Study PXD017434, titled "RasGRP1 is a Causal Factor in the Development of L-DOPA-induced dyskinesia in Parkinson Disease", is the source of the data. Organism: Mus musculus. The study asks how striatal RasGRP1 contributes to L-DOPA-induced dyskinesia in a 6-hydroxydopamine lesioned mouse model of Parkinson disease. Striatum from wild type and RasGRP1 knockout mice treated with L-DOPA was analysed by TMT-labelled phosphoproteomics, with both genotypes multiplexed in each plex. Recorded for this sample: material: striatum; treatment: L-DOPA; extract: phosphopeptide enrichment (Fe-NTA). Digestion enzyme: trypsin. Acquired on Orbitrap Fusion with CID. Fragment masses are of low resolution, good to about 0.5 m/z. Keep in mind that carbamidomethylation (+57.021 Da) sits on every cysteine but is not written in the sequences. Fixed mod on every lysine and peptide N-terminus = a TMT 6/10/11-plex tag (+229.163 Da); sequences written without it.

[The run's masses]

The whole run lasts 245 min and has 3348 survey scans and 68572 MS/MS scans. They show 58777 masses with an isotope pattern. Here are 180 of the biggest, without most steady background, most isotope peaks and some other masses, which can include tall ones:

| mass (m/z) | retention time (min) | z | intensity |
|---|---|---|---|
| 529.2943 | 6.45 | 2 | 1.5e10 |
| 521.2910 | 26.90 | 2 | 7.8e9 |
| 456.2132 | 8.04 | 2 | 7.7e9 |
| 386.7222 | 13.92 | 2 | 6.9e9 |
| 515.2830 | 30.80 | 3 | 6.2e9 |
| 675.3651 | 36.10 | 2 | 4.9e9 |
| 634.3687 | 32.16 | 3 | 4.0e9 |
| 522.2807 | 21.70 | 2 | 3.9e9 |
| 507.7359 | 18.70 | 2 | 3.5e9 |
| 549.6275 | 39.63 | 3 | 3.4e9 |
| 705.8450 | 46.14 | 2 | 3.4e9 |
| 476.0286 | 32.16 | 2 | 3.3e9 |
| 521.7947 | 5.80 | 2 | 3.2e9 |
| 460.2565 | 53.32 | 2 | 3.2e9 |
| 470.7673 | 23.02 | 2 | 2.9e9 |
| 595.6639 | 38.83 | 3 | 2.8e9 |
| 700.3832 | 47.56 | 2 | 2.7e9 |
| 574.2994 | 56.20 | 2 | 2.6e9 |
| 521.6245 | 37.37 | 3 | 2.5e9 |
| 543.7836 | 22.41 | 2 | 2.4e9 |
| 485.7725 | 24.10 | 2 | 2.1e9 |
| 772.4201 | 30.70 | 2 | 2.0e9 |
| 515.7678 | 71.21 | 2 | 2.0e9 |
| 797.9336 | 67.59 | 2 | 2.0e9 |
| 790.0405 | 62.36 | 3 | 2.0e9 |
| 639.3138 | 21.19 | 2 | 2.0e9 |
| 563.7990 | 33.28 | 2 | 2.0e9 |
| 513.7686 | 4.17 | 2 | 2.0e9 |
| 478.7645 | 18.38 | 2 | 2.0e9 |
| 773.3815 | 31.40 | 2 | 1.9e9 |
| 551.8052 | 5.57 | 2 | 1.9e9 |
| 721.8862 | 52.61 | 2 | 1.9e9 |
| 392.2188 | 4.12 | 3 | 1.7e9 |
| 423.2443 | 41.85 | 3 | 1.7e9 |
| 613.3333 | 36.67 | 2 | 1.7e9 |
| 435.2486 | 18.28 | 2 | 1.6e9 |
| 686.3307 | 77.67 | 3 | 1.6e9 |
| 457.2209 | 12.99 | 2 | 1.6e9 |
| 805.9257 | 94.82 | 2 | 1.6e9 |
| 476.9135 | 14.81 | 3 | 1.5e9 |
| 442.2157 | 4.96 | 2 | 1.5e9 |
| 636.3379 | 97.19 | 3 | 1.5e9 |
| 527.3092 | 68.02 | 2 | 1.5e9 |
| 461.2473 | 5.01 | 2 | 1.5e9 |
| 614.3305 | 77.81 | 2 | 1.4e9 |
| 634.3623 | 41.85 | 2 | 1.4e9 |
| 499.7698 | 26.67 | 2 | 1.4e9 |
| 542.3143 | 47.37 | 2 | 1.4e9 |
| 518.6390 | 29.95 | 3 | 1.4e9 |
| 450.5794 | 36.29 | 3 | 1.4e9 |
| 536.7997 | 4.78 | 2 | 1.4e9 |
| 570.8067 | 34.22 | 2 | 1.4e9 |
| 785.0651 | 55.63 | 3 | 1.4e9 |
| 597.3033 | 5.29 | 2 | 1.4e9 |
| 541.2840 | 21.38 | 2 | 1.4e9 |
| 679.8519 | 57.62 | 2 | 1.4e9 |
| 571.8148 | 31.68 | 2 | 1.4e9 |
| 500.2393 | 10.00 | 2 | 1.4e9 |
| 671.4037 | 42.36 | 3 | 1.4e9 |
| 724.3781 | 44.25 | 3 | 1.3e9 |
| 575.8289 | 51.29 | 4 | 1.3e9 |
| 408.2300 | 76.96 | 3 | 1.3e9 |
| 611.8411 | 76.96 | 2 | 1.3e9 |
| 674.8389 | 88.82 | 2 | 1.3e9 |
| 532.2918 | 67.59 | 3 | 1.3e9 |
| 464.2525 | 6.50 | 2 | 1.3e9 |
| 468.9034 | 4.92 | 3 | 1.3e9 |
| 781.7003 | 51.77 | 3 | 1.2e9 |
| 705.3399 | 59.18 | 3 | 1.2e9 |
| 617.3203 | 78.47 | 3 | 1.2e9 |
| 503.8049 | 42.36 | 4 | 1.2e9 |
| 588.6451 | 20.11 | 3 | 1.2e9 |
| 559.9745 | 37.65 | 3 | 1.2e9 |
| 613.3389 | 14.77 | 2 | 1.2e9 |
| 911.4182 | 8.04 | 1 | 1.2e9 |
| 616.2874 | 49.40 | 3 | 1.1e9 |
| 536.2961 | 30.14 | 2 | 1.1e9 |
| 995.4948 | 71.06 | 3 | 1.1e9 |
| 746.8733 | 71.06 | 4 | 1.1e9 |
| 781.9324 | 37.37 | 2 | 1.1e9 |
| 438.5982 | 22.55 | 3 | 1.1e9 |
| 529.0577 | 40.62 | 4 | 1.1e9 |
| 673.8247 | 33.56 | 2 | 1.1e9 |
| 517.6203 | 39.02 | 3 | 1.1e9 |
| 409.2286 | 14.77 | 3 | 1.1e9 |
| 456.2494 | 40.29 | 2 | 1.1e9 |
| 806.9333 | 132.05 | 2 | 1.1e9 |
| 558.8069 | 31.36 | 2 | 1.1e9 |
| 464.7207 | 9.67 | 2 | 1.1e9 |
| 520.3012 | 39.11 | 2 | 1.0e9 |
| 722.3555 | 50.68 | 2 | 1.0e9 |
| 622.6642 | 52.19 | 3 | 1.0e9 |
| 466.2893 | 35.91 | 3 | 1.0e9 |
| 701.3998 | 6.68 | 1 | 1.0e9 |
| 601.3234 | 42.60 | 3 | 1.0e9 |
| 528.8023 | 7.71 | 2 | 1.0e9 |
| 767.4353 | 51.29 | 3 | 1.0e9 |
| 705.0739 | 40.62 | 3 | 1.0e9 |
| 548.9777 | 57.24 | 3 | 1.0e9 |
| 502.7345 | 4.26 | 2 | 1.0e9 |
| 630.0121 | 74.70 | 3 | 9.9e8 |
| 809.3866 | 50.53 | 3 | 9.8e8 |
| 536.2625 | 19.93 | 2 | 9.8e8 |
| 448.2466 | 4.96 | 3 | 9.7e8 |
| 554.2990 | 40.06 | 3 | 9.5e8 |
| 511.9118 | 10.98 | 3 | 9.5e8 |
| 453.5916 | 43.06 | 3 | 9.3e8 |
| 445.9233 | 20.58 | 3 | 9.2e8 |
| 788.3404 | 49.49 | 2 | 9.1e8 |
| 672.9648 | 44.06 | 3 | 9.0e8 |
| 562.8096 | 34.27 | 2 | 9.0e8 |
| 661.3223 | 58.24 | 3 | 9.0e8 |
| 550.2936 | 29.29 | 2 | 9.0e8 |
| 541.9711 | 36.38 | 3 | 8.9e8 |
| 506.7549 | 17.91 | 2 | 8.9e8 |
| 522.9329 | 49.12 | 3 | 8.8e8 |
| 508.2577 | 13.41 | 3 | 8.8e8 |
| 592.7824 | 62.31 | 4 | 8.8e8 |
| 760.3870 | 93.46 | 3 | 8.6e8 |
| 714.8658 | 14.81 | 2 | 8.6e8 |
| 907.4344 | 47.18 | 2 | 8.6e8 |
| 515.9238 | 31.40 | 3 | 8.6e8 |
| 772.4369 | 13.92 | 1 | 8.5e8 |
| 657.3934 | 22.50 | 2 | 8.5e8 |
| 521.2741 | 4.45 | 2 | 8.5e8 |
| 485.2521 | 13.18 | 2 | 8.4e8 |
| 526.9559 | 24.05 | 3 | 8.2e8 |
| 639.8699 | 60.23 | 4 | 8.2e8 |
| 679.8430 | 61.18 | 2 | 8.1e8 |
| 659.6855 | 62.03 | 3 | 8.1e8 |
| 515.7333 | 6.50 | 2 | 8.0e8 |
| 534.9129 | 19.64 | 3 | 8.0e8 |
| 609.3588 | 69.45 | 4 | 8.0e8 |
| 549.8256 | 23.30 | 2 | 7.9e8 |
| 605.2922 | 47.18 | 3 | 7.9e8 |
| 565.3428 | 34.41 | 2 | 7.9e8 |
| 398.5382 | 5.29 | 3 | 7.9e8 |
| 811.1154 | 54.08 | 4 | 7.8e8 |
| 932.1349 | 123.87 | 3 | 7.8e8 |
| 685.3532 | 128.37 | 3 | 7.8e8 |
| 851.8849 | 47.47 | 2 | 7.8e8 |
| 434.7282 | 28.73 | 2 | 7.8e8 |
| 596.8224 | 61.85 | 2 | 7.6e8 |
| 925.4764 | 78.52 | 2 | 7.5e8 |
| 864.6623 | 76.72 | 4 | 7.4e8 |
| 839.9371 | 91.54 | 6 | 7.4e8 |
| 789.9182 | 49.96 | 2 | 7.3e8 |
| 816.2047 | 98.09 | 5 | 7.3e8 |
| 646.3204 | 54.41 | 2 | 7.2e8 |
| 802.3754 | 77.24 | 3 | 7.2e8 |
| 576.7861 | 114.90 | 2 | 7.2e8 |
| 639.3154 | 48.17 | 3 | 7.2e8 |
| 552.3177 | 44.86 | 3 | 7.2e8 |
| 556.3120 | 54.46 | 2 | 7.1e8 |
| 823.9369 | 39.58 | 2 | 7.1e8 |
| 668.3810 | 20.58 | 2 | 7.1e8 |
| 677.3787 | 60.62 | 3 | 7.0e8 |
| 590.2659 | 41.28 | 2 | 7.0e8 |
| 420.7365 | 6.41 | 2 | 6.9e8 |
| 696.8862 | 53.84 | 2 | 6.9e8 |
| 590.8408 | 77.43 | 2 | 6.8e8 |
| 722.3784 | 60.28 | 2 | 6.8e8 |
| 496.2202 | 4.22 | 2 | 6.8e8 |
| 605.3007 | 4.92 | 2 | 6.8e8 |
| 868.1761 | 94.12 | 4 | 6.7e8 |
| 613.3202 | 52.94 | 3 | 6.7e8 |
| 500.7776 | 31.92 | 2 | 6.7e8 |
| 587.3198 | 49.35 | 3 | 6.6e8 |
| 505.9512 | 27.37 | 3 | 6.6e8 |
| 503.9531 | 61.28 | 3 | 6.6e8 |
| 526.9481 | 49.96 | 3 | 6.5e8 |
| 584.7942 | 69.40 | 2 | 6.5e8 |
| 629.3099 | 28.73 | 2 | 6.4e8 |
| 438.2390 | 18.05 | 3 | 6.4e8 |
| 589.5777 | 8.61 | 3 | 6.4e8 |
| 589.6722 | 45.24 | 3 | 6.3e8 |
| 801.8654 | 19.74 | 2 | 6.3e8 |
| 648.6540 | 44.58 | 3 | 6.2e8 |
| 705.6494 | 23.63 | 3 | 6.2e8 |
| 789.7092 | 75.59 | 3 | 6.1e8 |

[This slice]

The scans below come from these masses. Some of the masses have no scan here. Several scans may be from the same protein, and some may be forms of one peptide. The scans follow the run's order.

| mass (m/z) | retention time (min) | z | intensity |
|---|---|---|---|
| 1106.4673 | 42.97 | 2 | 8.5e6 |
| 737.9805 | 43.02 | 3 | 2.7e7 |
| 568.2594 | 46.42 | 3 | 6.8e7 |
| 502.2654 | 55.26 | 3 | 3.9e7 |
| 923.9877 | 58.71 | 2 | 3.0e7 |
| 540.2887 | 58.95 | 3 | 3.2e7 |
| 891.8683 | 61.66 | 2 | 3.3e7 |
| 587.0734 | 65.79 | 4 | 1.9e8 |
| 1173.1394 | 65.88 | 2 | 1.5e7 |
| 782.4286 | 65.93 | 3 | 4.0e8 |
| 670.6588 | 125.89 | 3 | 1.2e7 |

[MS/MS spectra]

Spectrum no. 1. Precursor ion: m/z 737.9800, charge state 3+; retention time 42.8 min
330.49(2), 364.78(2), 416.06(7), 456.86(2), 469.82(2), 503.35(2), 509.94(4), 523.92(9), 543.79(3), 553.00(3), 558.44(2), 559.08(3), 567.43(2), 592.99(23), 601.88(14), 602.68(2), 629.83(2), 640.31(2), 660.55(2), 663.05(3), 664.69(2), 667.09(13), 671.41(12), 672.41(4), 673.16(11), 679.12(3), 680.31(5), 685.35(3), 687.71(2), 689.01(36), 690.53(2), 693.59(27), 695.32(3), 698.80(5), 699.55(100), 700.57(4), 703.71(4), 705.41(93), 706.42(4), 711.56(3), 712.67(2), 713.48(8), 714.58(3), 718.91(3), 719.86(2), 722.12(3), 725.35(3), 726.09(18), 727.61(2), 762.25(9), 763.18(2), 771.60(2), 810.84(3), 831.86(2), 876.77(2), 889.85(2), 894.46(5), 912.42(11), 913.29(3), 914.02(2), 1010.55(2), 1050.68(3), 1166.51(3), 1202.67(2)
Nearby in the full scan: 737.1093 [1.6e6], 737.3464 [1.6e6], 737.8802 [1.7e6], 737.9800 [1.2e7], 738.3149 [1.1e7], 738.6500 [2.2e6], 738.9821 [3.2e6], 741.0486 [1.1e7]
Annotated peaks:
416.06 → y4
671.41 → y7 +PGT
912.42 → y10 +PGS
456.86 → y10(2+)
1166.51 → y12 +SS[Phospho]
693.59 → y14(2+) +GY
503.35 → b3 +SGE
523.92 → b7(2+)
699.55 → b10(2+) +SS[Phospho]P
364.78 → b5-H3PO4(2+)
601.88 → b9-H3PO4(2+)
679.12 → b11-H3PO4(2+)
762.25 → b12-H2O(2+)
705.41 → p-H3PO4(3+)
672.41 → y7+i
913.29 → y10+i
Top hit: SGERS[Phospho]GYSS[Phospho]PGSPGTPGSR [50%] or SGERSGY[Phospho]SS[Phospho]PGSPGTPGSR [25%] or SGERS[Phospho]GYS[Phospho]SPGSPGTPGSR [10%] or S[Phospho]GERSGYSS[Phospho]PGSPGTPGSR [5%]
Localization is not certain.
Source protein: Microtubule-associated protein tau (Mapt, P10637)

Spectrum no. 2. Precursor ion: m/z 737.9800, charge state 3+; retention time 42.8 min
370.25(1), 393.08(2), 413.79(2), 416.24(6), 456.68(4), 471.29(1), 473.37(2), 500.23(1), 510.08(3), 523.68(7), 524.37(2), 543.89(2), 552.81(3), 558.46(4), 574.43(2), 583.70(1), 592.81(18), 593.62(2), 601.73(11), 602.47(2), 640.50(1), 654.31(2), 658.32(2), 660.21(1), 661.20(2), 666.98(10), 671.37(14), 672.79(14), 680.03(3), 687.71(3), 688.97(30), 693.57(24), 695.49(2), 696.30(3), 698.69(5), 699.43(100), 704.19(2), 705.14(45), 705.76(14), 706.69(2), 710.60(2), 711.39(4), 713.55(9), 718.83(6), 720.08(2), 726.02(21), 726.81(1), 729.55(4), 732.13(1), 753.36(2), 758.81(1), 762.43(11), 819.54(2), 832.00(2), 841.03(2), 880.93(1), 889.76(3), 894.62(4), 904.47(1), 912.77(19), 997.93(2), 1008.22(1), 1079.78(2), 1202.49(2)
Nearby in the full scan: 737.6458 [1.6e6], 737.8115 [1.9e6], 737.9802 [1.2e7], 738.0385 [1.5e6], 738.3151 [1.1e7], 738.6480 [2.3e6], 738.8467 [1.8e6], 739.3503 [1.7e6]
Annotated peaks:
416.24 → y4
671.37 → y7 +PGT
456.68 → y10(2+) +PGS
693.57 → y14(2+)
523.68 → b7(2+)
699.43 → b10(2+) +SS[Phospho]P
393.08 → b6-H3PO4(2+)
1202.49 → b9-H3PO4
601.73 → b9-H3PO4(2+)
718.83 → b11-H2O(2+)
762.43 → b12-H2O(2+)
711.39 → a4
705.14 → p-H3PO4(3+)
Top hit: S[Phospho]GERSGYSS[Phospho]PGSPGTPGSR [35%] or SGERS[Phospho]GYSS[Phospho]PGSPGTPGSR [25%] or S[Phospho]GERSGYS[Phospho]SPGSPGTPGSR [15%] or SGERS[Phospho]GYS[Phospho]SPGSPGTPGSR [10%]
Localization is not certain.
Source protein: Microtubule-associated protein tau (Mapt, P10637)

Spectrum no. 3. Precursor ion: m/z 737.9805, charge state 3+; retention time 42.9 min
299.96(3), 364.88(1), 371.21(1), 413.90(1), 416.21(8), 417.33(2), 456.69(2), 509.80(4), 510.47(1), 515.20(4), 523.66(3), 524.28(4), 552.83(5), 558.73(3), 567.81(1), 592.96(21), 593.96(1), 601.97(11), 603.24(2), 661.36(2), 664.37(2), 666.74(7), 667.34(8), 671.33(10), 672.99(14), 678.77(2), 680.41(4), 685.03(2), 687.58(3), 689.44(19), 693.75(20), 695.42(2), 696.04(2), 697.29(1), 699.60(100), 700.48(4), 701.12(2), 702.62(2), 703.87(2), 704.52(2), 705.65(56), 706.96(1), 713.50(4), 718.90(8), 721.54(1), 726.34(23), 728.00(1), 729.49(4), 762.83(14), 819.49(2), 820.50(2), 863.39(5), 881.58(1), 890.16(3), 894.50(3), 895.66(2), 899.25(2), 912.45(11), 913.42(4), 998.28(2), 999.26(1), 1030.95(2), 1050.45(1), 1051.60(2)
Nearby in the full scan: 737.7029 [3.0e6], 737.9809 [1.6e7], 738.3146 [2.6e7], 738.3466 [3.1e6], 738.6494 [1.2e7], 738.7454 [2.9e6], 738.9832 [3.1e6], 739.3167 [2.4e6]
Annotated peaks:
416.21 → y4
671.33 → y7 +PGT
912.45 → y10 +PGS
456.69 → y10(2+)
699.60 → b10(2+)
894.50 → y10-H2O
729.49 → b5-NH3
601.97 → b9-H3PO4(2+)
678.77 → b11-H3PO4(2+)
718.90 → b11-H2O(2+)
705.65 → p-H3PO4(3+)
417.33 → y4+i
895.66 → y10-H2O+i
913.42 → y10+i
Top hit: SGERSGY[Phospho]SS[Phospho]PGSPGTPGSR [20%] or SGERS[Phospho]GYSS[Phospho]PGSPGTPGSR [20%] or S[Phospho]GERSGYSS[Phospho]PGSPGTPGSR [15%] or SGERS[Phospho]GYS[Phospho]SPGSPGTPGSR [10%]
Localization is not certain.
Source protein: Microtubule-associated protein tau (Mapt, P10637), if the peptide is right

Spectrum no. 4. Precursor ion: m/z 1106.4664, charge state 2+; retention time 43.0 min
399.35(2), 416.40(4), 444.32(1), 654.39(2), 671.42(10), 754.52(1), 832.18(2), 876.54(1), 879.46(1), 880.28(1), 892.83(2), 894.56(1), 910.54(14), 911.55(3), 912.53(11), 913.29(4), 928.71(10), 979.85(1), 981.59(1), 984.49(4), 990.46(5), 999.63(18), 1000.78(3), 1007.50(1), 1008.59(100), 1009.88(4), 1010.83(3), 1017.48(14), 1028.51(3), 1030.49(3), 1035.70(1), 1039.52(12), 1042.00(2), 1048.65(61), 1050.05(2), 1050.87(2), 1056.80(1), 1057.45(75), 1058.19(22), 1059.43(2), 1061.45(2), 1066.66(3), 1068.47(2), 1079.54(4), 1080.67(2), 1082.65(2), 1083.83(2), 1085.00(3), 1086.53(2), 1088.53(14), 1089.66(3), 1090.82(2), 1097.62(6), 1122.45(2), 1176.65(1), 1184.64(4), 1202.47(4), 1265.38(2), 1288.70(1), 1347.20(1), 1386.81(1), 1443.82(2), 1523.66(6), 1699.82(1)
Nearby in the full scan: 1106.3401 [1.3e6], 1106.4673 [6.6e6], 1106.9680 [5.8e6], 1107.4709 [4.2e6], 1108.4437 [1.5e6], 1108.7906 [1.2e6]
Annotated peaks:
416.40 → y4
671.42 → y7 +PGT
912.53 → y10 +PGS
1079.54 → y11 +S[Phospho]
981.59 → y11-H3PO4
1061.45 → y11-H2O
1068.47 → y12-H3PO4
1288.70 → y14-H3PO4
1028.51 → b7-H2O
1035.70 → b8-H3PO4
1202.47 → b9-H3PO4
1443.82 → b12-H3PO4
1523.66 → b12-H2O
1057.45 → p-H3PO4(2+)
1097.62 → p-H2O(2+)
1080.67 → y11+i
Top hit: SGERS[Phospho]GYSS[Phospho]PGSPGTPGSR [40%] or S[Phospho]GERSGYSS[Phospho]PGSPGTPGSR [30%] or SGERS[Phospho]GYSSPGS[Phospho]PGTPGSR [5%] or S[Phospho]GERSGYSSPGS[Phospho]PGTPGSR [5%]
Localization is not certain.
Source protein: Microtubule-associated protein tau (Mapt, P10637), if the peptide is right

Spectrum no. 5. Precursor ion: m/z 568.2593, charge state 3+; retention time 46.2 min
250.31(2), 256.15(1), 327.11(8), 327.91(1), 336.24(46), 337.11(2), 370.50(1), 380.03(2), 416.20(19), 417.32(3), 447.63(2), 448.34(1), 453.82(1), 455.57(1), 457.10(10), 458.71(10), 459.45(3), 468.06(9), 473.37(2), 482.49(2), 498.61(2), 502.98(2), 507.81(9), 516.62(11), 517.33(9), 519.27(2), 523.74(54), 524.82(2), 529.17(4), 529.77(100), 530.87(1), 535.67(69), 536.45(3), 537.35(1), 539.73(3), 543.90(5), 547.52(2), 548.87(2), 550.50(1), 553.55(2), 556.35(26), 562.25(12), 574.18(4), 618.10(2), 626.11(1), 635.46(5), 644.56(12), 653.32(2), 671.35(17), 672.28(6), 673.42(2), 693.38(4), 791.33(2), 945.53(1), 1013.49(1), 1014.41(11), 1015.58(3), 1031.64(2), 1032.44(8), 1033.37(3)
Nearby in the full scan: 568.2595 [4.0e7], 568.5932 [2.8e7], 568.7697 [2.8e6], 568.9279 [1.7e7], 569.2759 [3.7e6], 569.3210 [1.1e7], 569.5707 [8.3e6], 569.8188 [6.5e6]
Annotated peaks:
416.20 → y4
517.33 → y5 +T
574.18 → y6 +G
671.35 → y7 +P
336.24 → y7(2+)
457.10 → y10(2+) +PGS
1032.44 → b8
644.56 → b11(2+) +PGT
327.11 → y7-H2O(2+)
693.38 → b5-H3PO4
1014.41 → b8-H2O
468.06 → b8-H3PO4(2+)
507.81 → b8-H2O(2+)
635.46 → b11-H2O(2+)
516.62 → b8(2+) or b9-H3PO4(2+)
556.35 → b9-H2O(2+) or y6-H2O
535.67 → p-H3PO4(3+)
562.25 → p-H2O(3+)
417.32 → y4+i
1015.58 → b8-H2O+i
1033.37 → b8+i
Top hit: SGYSS[Phospho]PGSPGTPGSR [70%] or SGYS[Phospho]SPGSPGTPGSR [20%]
Localization is not certain.
Source protein: Microtubule-associated protein tau (Mapt, P10637)

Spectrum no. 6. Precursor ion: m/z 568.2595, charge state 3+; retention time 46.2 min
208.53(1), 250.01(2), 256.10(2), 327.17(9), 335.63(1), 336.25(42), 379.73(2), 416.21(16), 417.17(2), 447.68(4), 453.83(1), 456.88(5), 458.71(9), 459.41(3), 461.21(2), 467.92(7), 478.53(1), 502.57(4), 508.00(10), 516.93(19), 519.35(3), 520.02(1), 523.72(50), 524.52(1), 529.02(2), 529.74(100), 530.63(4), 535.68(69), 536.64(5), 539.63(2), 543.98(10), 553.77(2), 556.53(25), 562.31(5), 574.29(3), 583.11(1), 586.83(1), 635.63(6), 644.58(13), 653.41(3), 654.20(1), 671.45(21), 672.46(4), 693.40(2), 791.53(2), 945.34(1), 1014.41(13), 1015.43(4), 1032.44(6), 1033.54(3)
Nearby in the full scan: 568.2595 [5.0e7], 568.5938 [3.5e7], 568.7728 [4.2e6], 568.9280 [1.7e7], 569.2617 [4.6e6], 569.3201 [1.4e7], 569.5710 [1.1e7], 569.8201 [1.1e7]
Annotated peaks:
416.21 → y4
574.29 → y6 +GT
671.45 → y7 +P
336.25 → y7(2+)
456.88 → y10(2+) +PGS
791.53 → b5
1032.44 → b8 +PGS
516.93 → b8(2+)
653.41 → y7-H2O
327.17 → y7-H2O(2+)
447.68 → y10-H2O(2+)
519.35 → b3-H2O
693.40 → b5-H3PO4
1014.41 → b8-H2O
467.92 → b8-H3PO4(2+)
508.00 → b8-H2O(2+)
556.53 → b9-H2O(2+)
535.68 → p-H3PO4(3+)
562.31 → p-H2O(3+)
417.17 → y4+i
1015.43 → b8-H2O+i
1033.54 → b8+i
Top hit: SGYSS[Phospho]PGSPGTPGSR [55%] or S[Phospho]GYSSPGSPGTPGSR [20%] or SGYS[Phospho]SPGSPGTPGSR [15%] or SGY[Phospho]SSPGSPGTPGSR [10%]
Localization is not certain.
Source protein: Microtubule-associated protein tau (Mapt, P10637)

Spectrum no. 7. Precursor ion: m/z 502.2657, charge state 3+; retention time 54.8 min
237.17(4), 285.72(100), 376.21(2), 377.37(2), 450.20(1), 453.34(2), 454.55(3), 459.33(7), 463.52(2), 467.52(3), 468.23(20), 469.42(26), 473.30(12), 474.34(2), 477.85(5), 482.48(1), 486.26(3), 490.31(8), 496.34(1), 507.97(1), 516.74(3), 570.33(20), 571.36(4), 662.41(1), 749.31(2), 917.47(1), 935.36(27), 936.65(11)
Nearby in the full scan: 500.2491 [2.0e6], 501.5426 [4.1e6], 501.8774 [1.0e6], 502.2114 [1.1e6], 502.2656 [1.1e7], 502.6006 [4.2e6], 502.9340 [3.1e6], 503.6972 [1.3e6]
Annotated peaks:
376.21 → y1 +K
473.30 → y2 +P
237.17 → y2(2+)
570.33 → y3 +P
285.72 → y3(2+)
749.31 → b5
935.36 → b7 +GE
459.33 → b7-H2O(2+)
468.23 → b7(2+) or b8-H3PO4(2+)
474.34 → y2+i
571.36 → y3+i
Top hit: T[Phospho]PPGSGEPPK [90%] or TPPGS[Phospho]GEPPK [10%]
Localization is not certain.
Source protein: Microtubule-associated protein tau (Mapt, P10637)

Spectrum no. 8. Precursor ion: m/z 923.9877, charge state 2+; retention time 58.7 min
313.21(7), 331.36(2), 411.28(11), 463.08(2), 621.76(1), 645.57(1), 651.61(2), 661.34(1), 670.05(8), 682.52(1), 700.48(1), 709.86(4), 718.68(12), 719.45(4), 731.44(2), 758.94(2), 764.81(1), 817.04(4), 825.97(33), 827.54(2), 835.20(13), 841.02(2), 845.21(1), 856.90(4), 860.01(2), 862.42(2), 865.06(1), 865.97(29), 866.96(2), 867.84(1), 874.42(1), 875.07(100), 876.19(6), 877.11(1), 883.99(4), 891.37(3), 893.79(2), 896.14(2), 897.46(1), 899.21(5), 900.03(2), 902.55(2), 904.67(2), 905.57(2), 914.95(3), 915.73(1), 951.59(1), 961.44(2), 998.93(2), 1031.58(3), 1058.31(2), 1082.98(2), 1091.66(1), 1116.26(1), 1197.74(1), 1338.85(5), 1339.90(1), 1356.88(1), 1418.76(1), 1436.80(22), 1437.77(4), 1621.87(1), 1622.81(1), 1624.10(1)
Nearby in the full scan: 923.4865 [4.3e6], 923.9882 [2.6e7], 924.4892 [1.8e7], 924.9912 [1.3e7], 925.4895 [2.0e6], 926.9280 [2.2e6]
Annotated peaks:
1436.80 → y9
718.68 → y9(2+)
411.28 → b1 +T[Phospho]
700.48 → y5-H3PO4
1338.85 → y9-H3PO4
670.05 → y9-H3PO4(2+)
709.86 → y9-H2O(2+)
951.59 → b5-H3PO4
1031.58 → b5-H2O
875.07 → p-H3PO4(2+)
914.95 → p-H2O(2+)
1339.90 → y9-H3PO4+i
1437.77 → y9+i
Top hit: T[Phospho]PPKSPS[Phospho]ASK [50%] or T[Phospho]PPKS[Phospho]PSASK [35%] or T[Phospho]PPKSPSAS[Phospho]K [15%]
Localization is not certain.
Source protein: Microtubule-associated protein tau (Mapt, P10637)

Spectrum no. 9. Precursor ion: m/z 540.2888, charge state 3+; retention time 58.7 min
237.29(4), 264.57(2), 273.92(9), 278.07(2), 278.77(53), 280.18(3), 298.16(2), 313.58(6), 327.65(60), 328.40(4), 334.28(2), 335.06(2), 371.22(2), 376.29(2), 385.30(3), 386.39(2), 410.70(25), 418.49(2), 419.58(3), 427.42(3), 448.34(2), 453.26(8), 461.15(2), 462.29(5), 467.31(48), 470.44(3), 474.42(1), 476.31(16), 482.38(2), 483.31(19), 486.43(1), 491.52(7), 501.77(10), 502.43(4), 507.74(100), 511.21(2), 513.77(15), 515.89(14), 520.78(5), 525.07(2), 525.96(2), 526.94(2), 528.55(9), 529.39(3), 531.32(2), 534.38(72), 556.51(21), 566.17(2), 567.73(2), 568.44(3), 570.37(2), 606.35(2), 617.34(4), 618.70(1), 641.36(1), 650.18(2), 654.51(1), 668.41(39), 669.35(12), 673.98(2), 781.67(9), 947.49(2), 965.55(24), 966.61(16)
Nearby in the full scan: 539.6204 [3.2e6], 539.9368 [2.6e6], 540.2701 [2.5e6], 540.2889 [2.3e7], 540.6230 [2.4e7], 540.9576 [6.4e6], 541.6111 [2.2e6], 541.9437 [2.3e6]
Annotated peaks:
470.44 → y4
668.41 → y6 +PT
781.67 → y7 +L
965.55 → y9 +PS
483.31 → y9(2+)
237.29 → b2(2+) +SR
453.26 → y4-NH3
556.51 → b3-H3PO4
278.77 → b3-H3PO4(2+)
427.42 → b6-H3PO4(2+)
467.31 → b6-H2O(2+)
515.89 → b7-H2O(2+)
673.98 → b11-H3PO4(2+)
327.65 → b3(2+) or b4-H3PO4(2+)
507.74 → p-H3PO4(3+)
534.38 → p-H2O(3+)
669.35 → y6+i
966.61 → y9+i
Top hit: SRT[Phospho]PSLPTPPTR [85%] or S[Phospho]RTPSLPTPPTR [10%]
Localization is not certain.
Source protein: Microtubule-associated protein tau (Mapt, P10637)

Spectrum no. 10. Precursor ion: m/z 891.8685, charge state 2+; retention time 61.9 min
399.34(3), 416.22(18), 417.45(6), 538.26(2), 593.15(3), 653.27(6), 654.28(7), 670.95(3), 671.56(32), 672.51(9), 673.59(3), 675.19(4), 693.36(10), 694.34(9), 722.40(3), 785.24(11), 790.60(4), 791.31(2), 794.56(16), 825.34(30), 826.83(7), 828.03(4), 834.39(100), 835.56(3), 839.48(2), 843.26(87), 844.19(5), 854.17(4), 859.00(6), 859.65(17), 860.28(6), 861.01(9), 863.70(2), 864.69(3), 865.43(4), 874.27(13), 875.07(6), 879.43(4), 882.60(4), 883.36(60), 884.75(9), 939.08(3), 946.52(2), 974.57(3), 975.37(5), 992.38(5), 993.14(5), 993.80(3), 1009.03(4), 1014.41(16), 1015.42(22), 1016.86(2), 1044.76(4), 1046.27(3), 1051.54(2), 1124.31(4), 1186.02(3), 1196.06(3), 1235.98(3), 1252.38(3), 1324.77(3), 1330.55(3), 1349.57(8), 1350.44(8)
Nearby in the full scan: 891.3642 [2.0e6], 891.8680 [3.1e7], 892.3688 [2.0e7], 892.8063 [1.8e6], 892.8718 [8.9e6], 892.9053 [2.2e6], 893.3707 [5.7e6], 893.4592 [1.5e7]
Annotated peaks:
416.22 → y4
671.56 → y7 +PGT
992.38 → y10 +PGS[Phospho]
791.31 → b5
653.27 → y7-H2O
654.28 → y7-NH3
975.37 → y10-NH3
693.36 → b5-H3PO4
1014.41 → b8-H3PO4
1349.57 → b11-H2O
860.28 → a6
843.26 → p-H3PO4(2+)
672.51 → y7+i
Top hit: SGYSS[Phospho]PGS[Phospho]PGTPGSR [60%] or SGYS[Phospho]SPGS[Phospho]PGTPGSR [25%]
Localization is not certain.
Source protein: Microtubule-associated protein tau (Mapt, P10637)

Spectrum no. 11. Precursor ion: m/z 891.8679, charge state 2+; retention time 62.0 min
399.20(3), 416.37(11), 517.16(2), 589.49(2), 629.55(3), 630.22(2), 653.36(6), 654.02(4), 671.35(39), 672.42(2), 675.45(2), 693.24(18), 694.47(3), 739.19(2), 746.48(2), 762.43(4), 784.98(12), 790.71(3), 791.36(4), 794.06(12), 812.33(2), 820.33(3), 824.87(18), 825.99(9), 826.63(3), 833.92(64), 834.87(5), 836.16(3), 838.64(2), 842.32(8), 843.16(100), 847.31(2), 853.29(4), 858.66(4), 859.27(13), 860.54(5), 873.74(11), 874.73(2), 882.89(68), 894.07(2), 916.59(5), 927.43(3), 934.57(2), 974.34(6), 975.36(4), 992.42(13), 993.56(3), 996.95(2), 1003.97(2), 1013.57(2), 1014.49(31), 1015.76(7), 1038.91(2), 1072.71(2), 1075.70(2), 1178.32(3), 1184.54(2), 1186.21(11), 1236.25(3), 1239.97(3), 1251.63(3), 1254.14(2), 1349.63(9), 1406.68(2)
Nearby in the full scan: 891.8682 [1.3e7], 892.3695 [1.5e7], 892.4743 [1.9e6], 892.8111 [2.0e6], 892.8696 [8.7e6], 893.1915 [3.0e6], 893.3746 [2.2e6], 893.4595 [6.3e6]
Annotated peaks:
416.37 → y4
517.16 → y5 +T
671.35 → y7 +PG
992.42 → y10 +PGS[Phospho]
791.36 → b5
653.36 → y7-H2O
820.33 → y8-H2O
974.34 → y10-H2O
693.24 → b5-H3PO4
847.31 → b7-H3PO4
927.43 → b7-H2O
1014.49 → b8-H3PO4
1349.63 → b11-H2O
860.54 → a6
843.16 → p-H3PO4(2+)
882.89 → p-H2O(2+)
672.42 → y7+i
993.56 → y10+i
Top hit: SGYSS[Phospho]PGS[Phospho]PGTPGSR [60%] or SGYS[Phospho]SPGS[Phospho]PGTPGSR [20%] or S[Phospho]GYSSPGS[Phospho]PGTPGSR [10%]
Localization is not certain.
Source protein: Microtubule-associated protein tau (Mapt, P10637)

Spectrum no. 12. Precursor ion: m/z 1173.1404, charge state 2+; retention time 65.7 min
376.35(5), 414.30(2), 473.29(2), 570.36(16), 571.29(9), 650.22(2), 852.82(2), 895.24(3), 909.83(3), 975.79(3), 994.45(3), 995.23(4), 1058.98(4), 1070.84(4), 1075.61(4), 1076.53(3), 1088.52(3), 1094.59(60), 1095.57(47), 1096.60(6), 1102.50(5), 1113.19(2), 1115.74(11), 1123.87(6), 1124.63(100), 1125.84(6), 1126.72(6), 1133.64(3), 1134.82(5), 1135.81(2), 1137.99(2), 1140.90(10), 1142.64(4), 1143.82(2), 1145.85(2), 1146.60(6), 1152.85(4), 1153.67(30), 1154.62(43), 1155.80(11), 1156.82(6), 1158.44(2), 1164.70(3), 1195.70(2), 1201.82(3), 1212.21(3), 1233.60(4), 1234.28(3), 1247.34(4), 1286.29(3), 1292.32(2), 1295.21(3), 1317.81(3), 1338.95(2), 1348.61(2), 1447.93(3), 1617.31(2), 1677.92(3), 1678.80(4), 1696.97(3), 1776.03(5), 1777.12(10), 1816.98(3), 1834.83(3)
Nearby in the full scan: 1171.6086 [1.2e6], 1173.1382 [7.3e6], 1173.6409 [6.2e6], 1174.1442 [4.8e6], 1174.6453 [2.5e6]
Annotated peaks:
376.35 → y1 +K
473.29 → y2 +P
570.36 → y3 +P
1094.59 → y9
1195.70 → y10 +T
1816.98 → y13 +S[Phospho]PK
1348.61 → b8
1776.03 → b13
414.30 → b2-H2O
1133.64 → b6-NH3
1153.67 → b7-H3PO4
1233.60 → b7-H2O
1677.92 → b13-H3PO4
1124.63 → p-H3PO4(2+)
1095.57 → y9+i
Top hit: TTPS[Phospho]PKTPPGSGEPPK [50%] or TTPSPKT[Phospho]PPGSGEPPK [20%] or TT[Phospho]PSPKTPPGSGEPPK [15%] or T[Phospho]TPSPKTPPGSGEPPK [5%]
Localization is not certain.
Source protein: Microtubule-associated protein tau (Mapt, P10637)

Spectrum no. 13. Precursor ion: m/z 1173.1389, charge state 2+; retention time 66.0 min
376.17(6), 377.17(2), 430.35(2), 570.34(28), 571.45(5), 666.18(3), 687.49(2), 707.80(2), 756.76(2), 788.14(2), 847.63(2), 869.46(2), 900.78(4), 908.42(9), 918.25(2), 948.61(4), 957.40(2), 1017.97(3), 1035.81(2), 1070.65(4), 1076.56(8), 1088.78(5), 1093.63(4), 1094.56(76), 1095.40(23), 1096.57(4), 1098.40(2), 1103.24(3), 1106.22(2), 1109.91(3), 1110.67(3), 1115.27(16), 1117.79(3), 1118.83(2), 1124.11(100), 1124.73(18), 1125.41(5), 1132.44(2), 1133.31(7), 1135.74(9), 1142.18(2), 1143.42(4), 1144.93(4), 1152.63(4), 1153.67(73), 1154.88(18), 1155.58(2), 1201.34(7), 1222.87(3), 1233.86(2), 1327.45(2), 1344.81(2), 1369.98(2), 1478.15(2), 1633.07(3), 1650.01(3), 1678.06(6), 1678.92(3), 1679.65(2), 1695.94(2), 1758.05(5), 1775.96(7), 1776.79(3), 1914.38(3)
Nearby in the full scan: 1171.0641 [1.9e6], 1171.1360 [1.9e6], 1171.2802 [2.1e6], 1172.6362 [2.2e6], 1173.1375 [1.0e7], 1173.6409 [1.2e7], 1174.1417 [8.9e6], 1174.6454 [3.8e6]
Against scan 7, the neutral mass is about 840.49 Da heavier. Shared peaks include scan 7's y1 and y3. Shifted by that mass: that scan's b7 to 1775.96 (b13 here).
Annotated peaks:
376.17 → y1 +K
570.34 → y3 +PP
1094.56 → y9
957.40 → y14(2+)
1070.65 → b6
1775.96 → b13
1076.56 → y9-H2O
908.42 → y14-H3PO4(2+)
1153.67 → b7-H3PO4
1678.06 → b13-H3PO4
1124.11 → p-H3PO4(2+)
377.17 → y1+i
571.45 → y3+i
1095.40 → y9+i
1678.92 → b13-H3PO4+i
1776.79 → b13+i
Top hit: TTPSPKT[Phospho]PPGSGEPPK [85%] or TTPS[Phospho]PKTPPGSGEPPK [10%]
Localization is not certain.
Source protein: Microtubule-associated protein tau (Mapt, P10637)

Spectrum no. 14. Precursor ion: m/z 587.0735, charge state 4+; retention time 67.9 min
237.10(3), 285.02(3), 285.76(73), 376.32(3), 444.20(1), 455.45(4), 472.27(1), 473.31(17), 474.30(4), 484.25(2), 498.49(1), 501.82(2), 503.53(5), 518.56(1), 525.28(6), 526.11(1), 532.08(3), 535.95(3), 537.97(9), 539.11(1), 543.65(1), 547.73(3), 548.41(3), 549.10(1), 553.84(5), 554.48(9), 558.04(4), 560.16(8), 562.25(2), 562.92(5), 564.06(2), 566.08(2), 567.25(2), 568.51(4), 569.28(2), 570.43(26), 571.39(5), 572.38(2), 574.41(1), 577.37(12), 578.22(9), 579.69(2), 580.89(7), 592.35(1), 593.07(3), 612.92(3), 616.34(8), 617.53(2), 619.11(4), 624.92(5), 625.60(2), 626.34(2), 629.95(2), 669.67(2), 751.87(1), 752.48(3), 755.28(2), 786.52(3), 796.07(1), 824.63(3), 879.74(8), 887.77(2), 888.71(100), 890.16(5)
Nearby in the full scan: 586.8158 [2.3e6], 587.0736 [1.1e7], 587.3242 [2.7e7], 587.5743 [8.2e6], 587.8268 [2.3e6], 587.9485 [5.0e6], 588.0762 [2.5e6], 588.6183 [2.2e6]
Against scan 7, this peptide measures about 840.49 Da heavier. Shared peaks include that scan's y1, y2, y3 and y3(2+).
Annotated peaks:
376.32 → y1 +K
473.31 → y2 +P
570.43 → y3 +P
285.76 → y3(2+)
547.73 → y9(2+)
616.34 → b4
535.95 → b6(2+) +PK
888.71 → b13(2+)
879.74 → b13-H2O(2+)
577.37 → b7-H3PO4(2+) or y12(3+)
474.30 → y2+i
571.39 → y3+i
617.53 → b4+i
Top hit: TTPSPKT[Phospho]PPGSGEPPK [85%] or TTPS[Phospho]PKTPPGSGEPPK [5%]
Localization is not certain.
Source protein: Microtubule-associated protein tau (Mapt, P10637)

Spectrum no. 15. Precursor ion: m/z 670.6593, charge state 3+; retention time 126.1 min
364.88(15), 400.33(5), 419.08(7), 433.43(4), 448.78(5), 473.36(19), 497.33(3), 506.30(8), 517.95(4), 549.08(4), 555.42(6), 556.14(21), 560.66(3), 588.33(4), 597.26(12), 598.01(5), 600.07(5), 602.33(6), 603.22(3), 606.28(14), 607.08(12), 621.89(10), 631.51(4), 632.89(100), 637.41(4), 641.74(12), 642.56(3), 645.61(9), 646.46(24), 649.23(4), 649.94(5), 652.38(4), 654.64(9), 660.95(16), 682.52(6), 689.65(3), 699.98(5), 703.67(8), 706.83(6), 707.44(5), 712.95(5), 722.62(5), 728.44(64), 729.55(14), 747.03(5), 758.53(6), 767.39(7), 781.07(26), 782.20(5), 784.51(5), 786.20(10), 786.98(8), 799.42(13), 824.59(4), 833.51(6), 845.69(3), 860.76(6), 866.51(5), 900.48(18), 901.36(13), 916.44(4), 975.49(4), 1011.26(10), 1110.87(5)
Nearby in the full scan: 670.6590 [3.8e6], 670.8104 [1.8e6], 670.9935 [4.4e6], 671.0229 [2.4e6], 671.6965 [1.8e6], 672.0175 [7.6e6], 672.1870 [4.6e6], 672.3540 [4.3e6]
Annotated peaks:
728.44 → y6
364.88 → y6(2+)
799.42 → y7 +A
900.48 → y8 +T
767.39 → b5
556.14 → b8(2+) +EDV
606.28 → b9(2+) +T
497.33 → b3-H3PO4
597.26 → b9-H2O(2+)
632.89 → b10-H2O(2+)
641.74 → b10(2+) or b11-H3PO4(2+)
729.55 → y6+i
901.36 → y8+i
Top hit: ST[Phospho]PTAEDVTAPLVDER [65%] or S[Phospho]TPTAEDVTAPLVDER [25%] or STPT[Phospho]AEDVTAPLVDER [10%]
Localization is not certain.
Source protein: Microtubule-associated protein tau (Mapt, P10637)

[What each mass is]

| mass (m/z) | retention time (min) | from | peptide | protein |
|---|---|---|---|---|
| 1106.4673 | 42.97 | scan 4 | SGERS[Phospho]GYSS[Phospho]PGSPGTPGSR (only a guess) | Mapt, if the peptide is right |
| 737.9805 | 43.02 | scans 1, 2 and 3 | SGERS[Phospho]GYSS[Phospho]PGSPGTPGSR (site uncertain) | Mapt |
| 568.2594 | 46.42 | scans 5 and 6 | SGYSS[Phospho]PGSPGTPGSR (site uncertain) | Mapt |
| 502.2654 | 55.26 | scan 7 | T[Phospho]PPGSGEPPK (site uncertain) | Mapt |
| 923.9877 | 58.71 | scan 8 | T[Phospho]PPKSPS[Phospho]ASK (site uncertain) | Mapt |
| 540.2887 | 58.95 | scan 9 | SRT[Phospho]PSLPTPPTR (site uncertain) | Mapt |
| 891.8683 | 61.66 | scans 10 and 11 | SGYSS[Phospho]PGS[Phospho]PGTPGSR (site uncertain) | Mapt |
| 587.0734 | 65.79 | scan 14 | TTPSPKT[Phospho]PPGSGEPPK (site uncertain) | Mapt |
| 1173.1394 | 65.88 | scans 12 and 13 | TTPSPKT[Phospho]PPGSGEPPK (site uncertain) | Mapt |
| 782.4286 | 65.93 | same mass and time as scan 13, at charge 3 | TTPSPKT[Phospho]PPGSGEPPK (site uncertain) | Mapt |
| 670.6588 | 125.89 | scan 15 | ST[Phospho]PTAEDVTAPLVDER (site uncertain) | Mapt |

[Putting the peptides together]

- Scans 1, 2, 5, 6, 7, 8, 9, 10, 11, 12, 13, 14 and 15: 7 peptides of Microtubule-associated protein tau (Mapt, P10637). These scans cover residues 57-72, 467-513 and 523-532 of its 733 residues. Scans 3 and 4 may belong here too.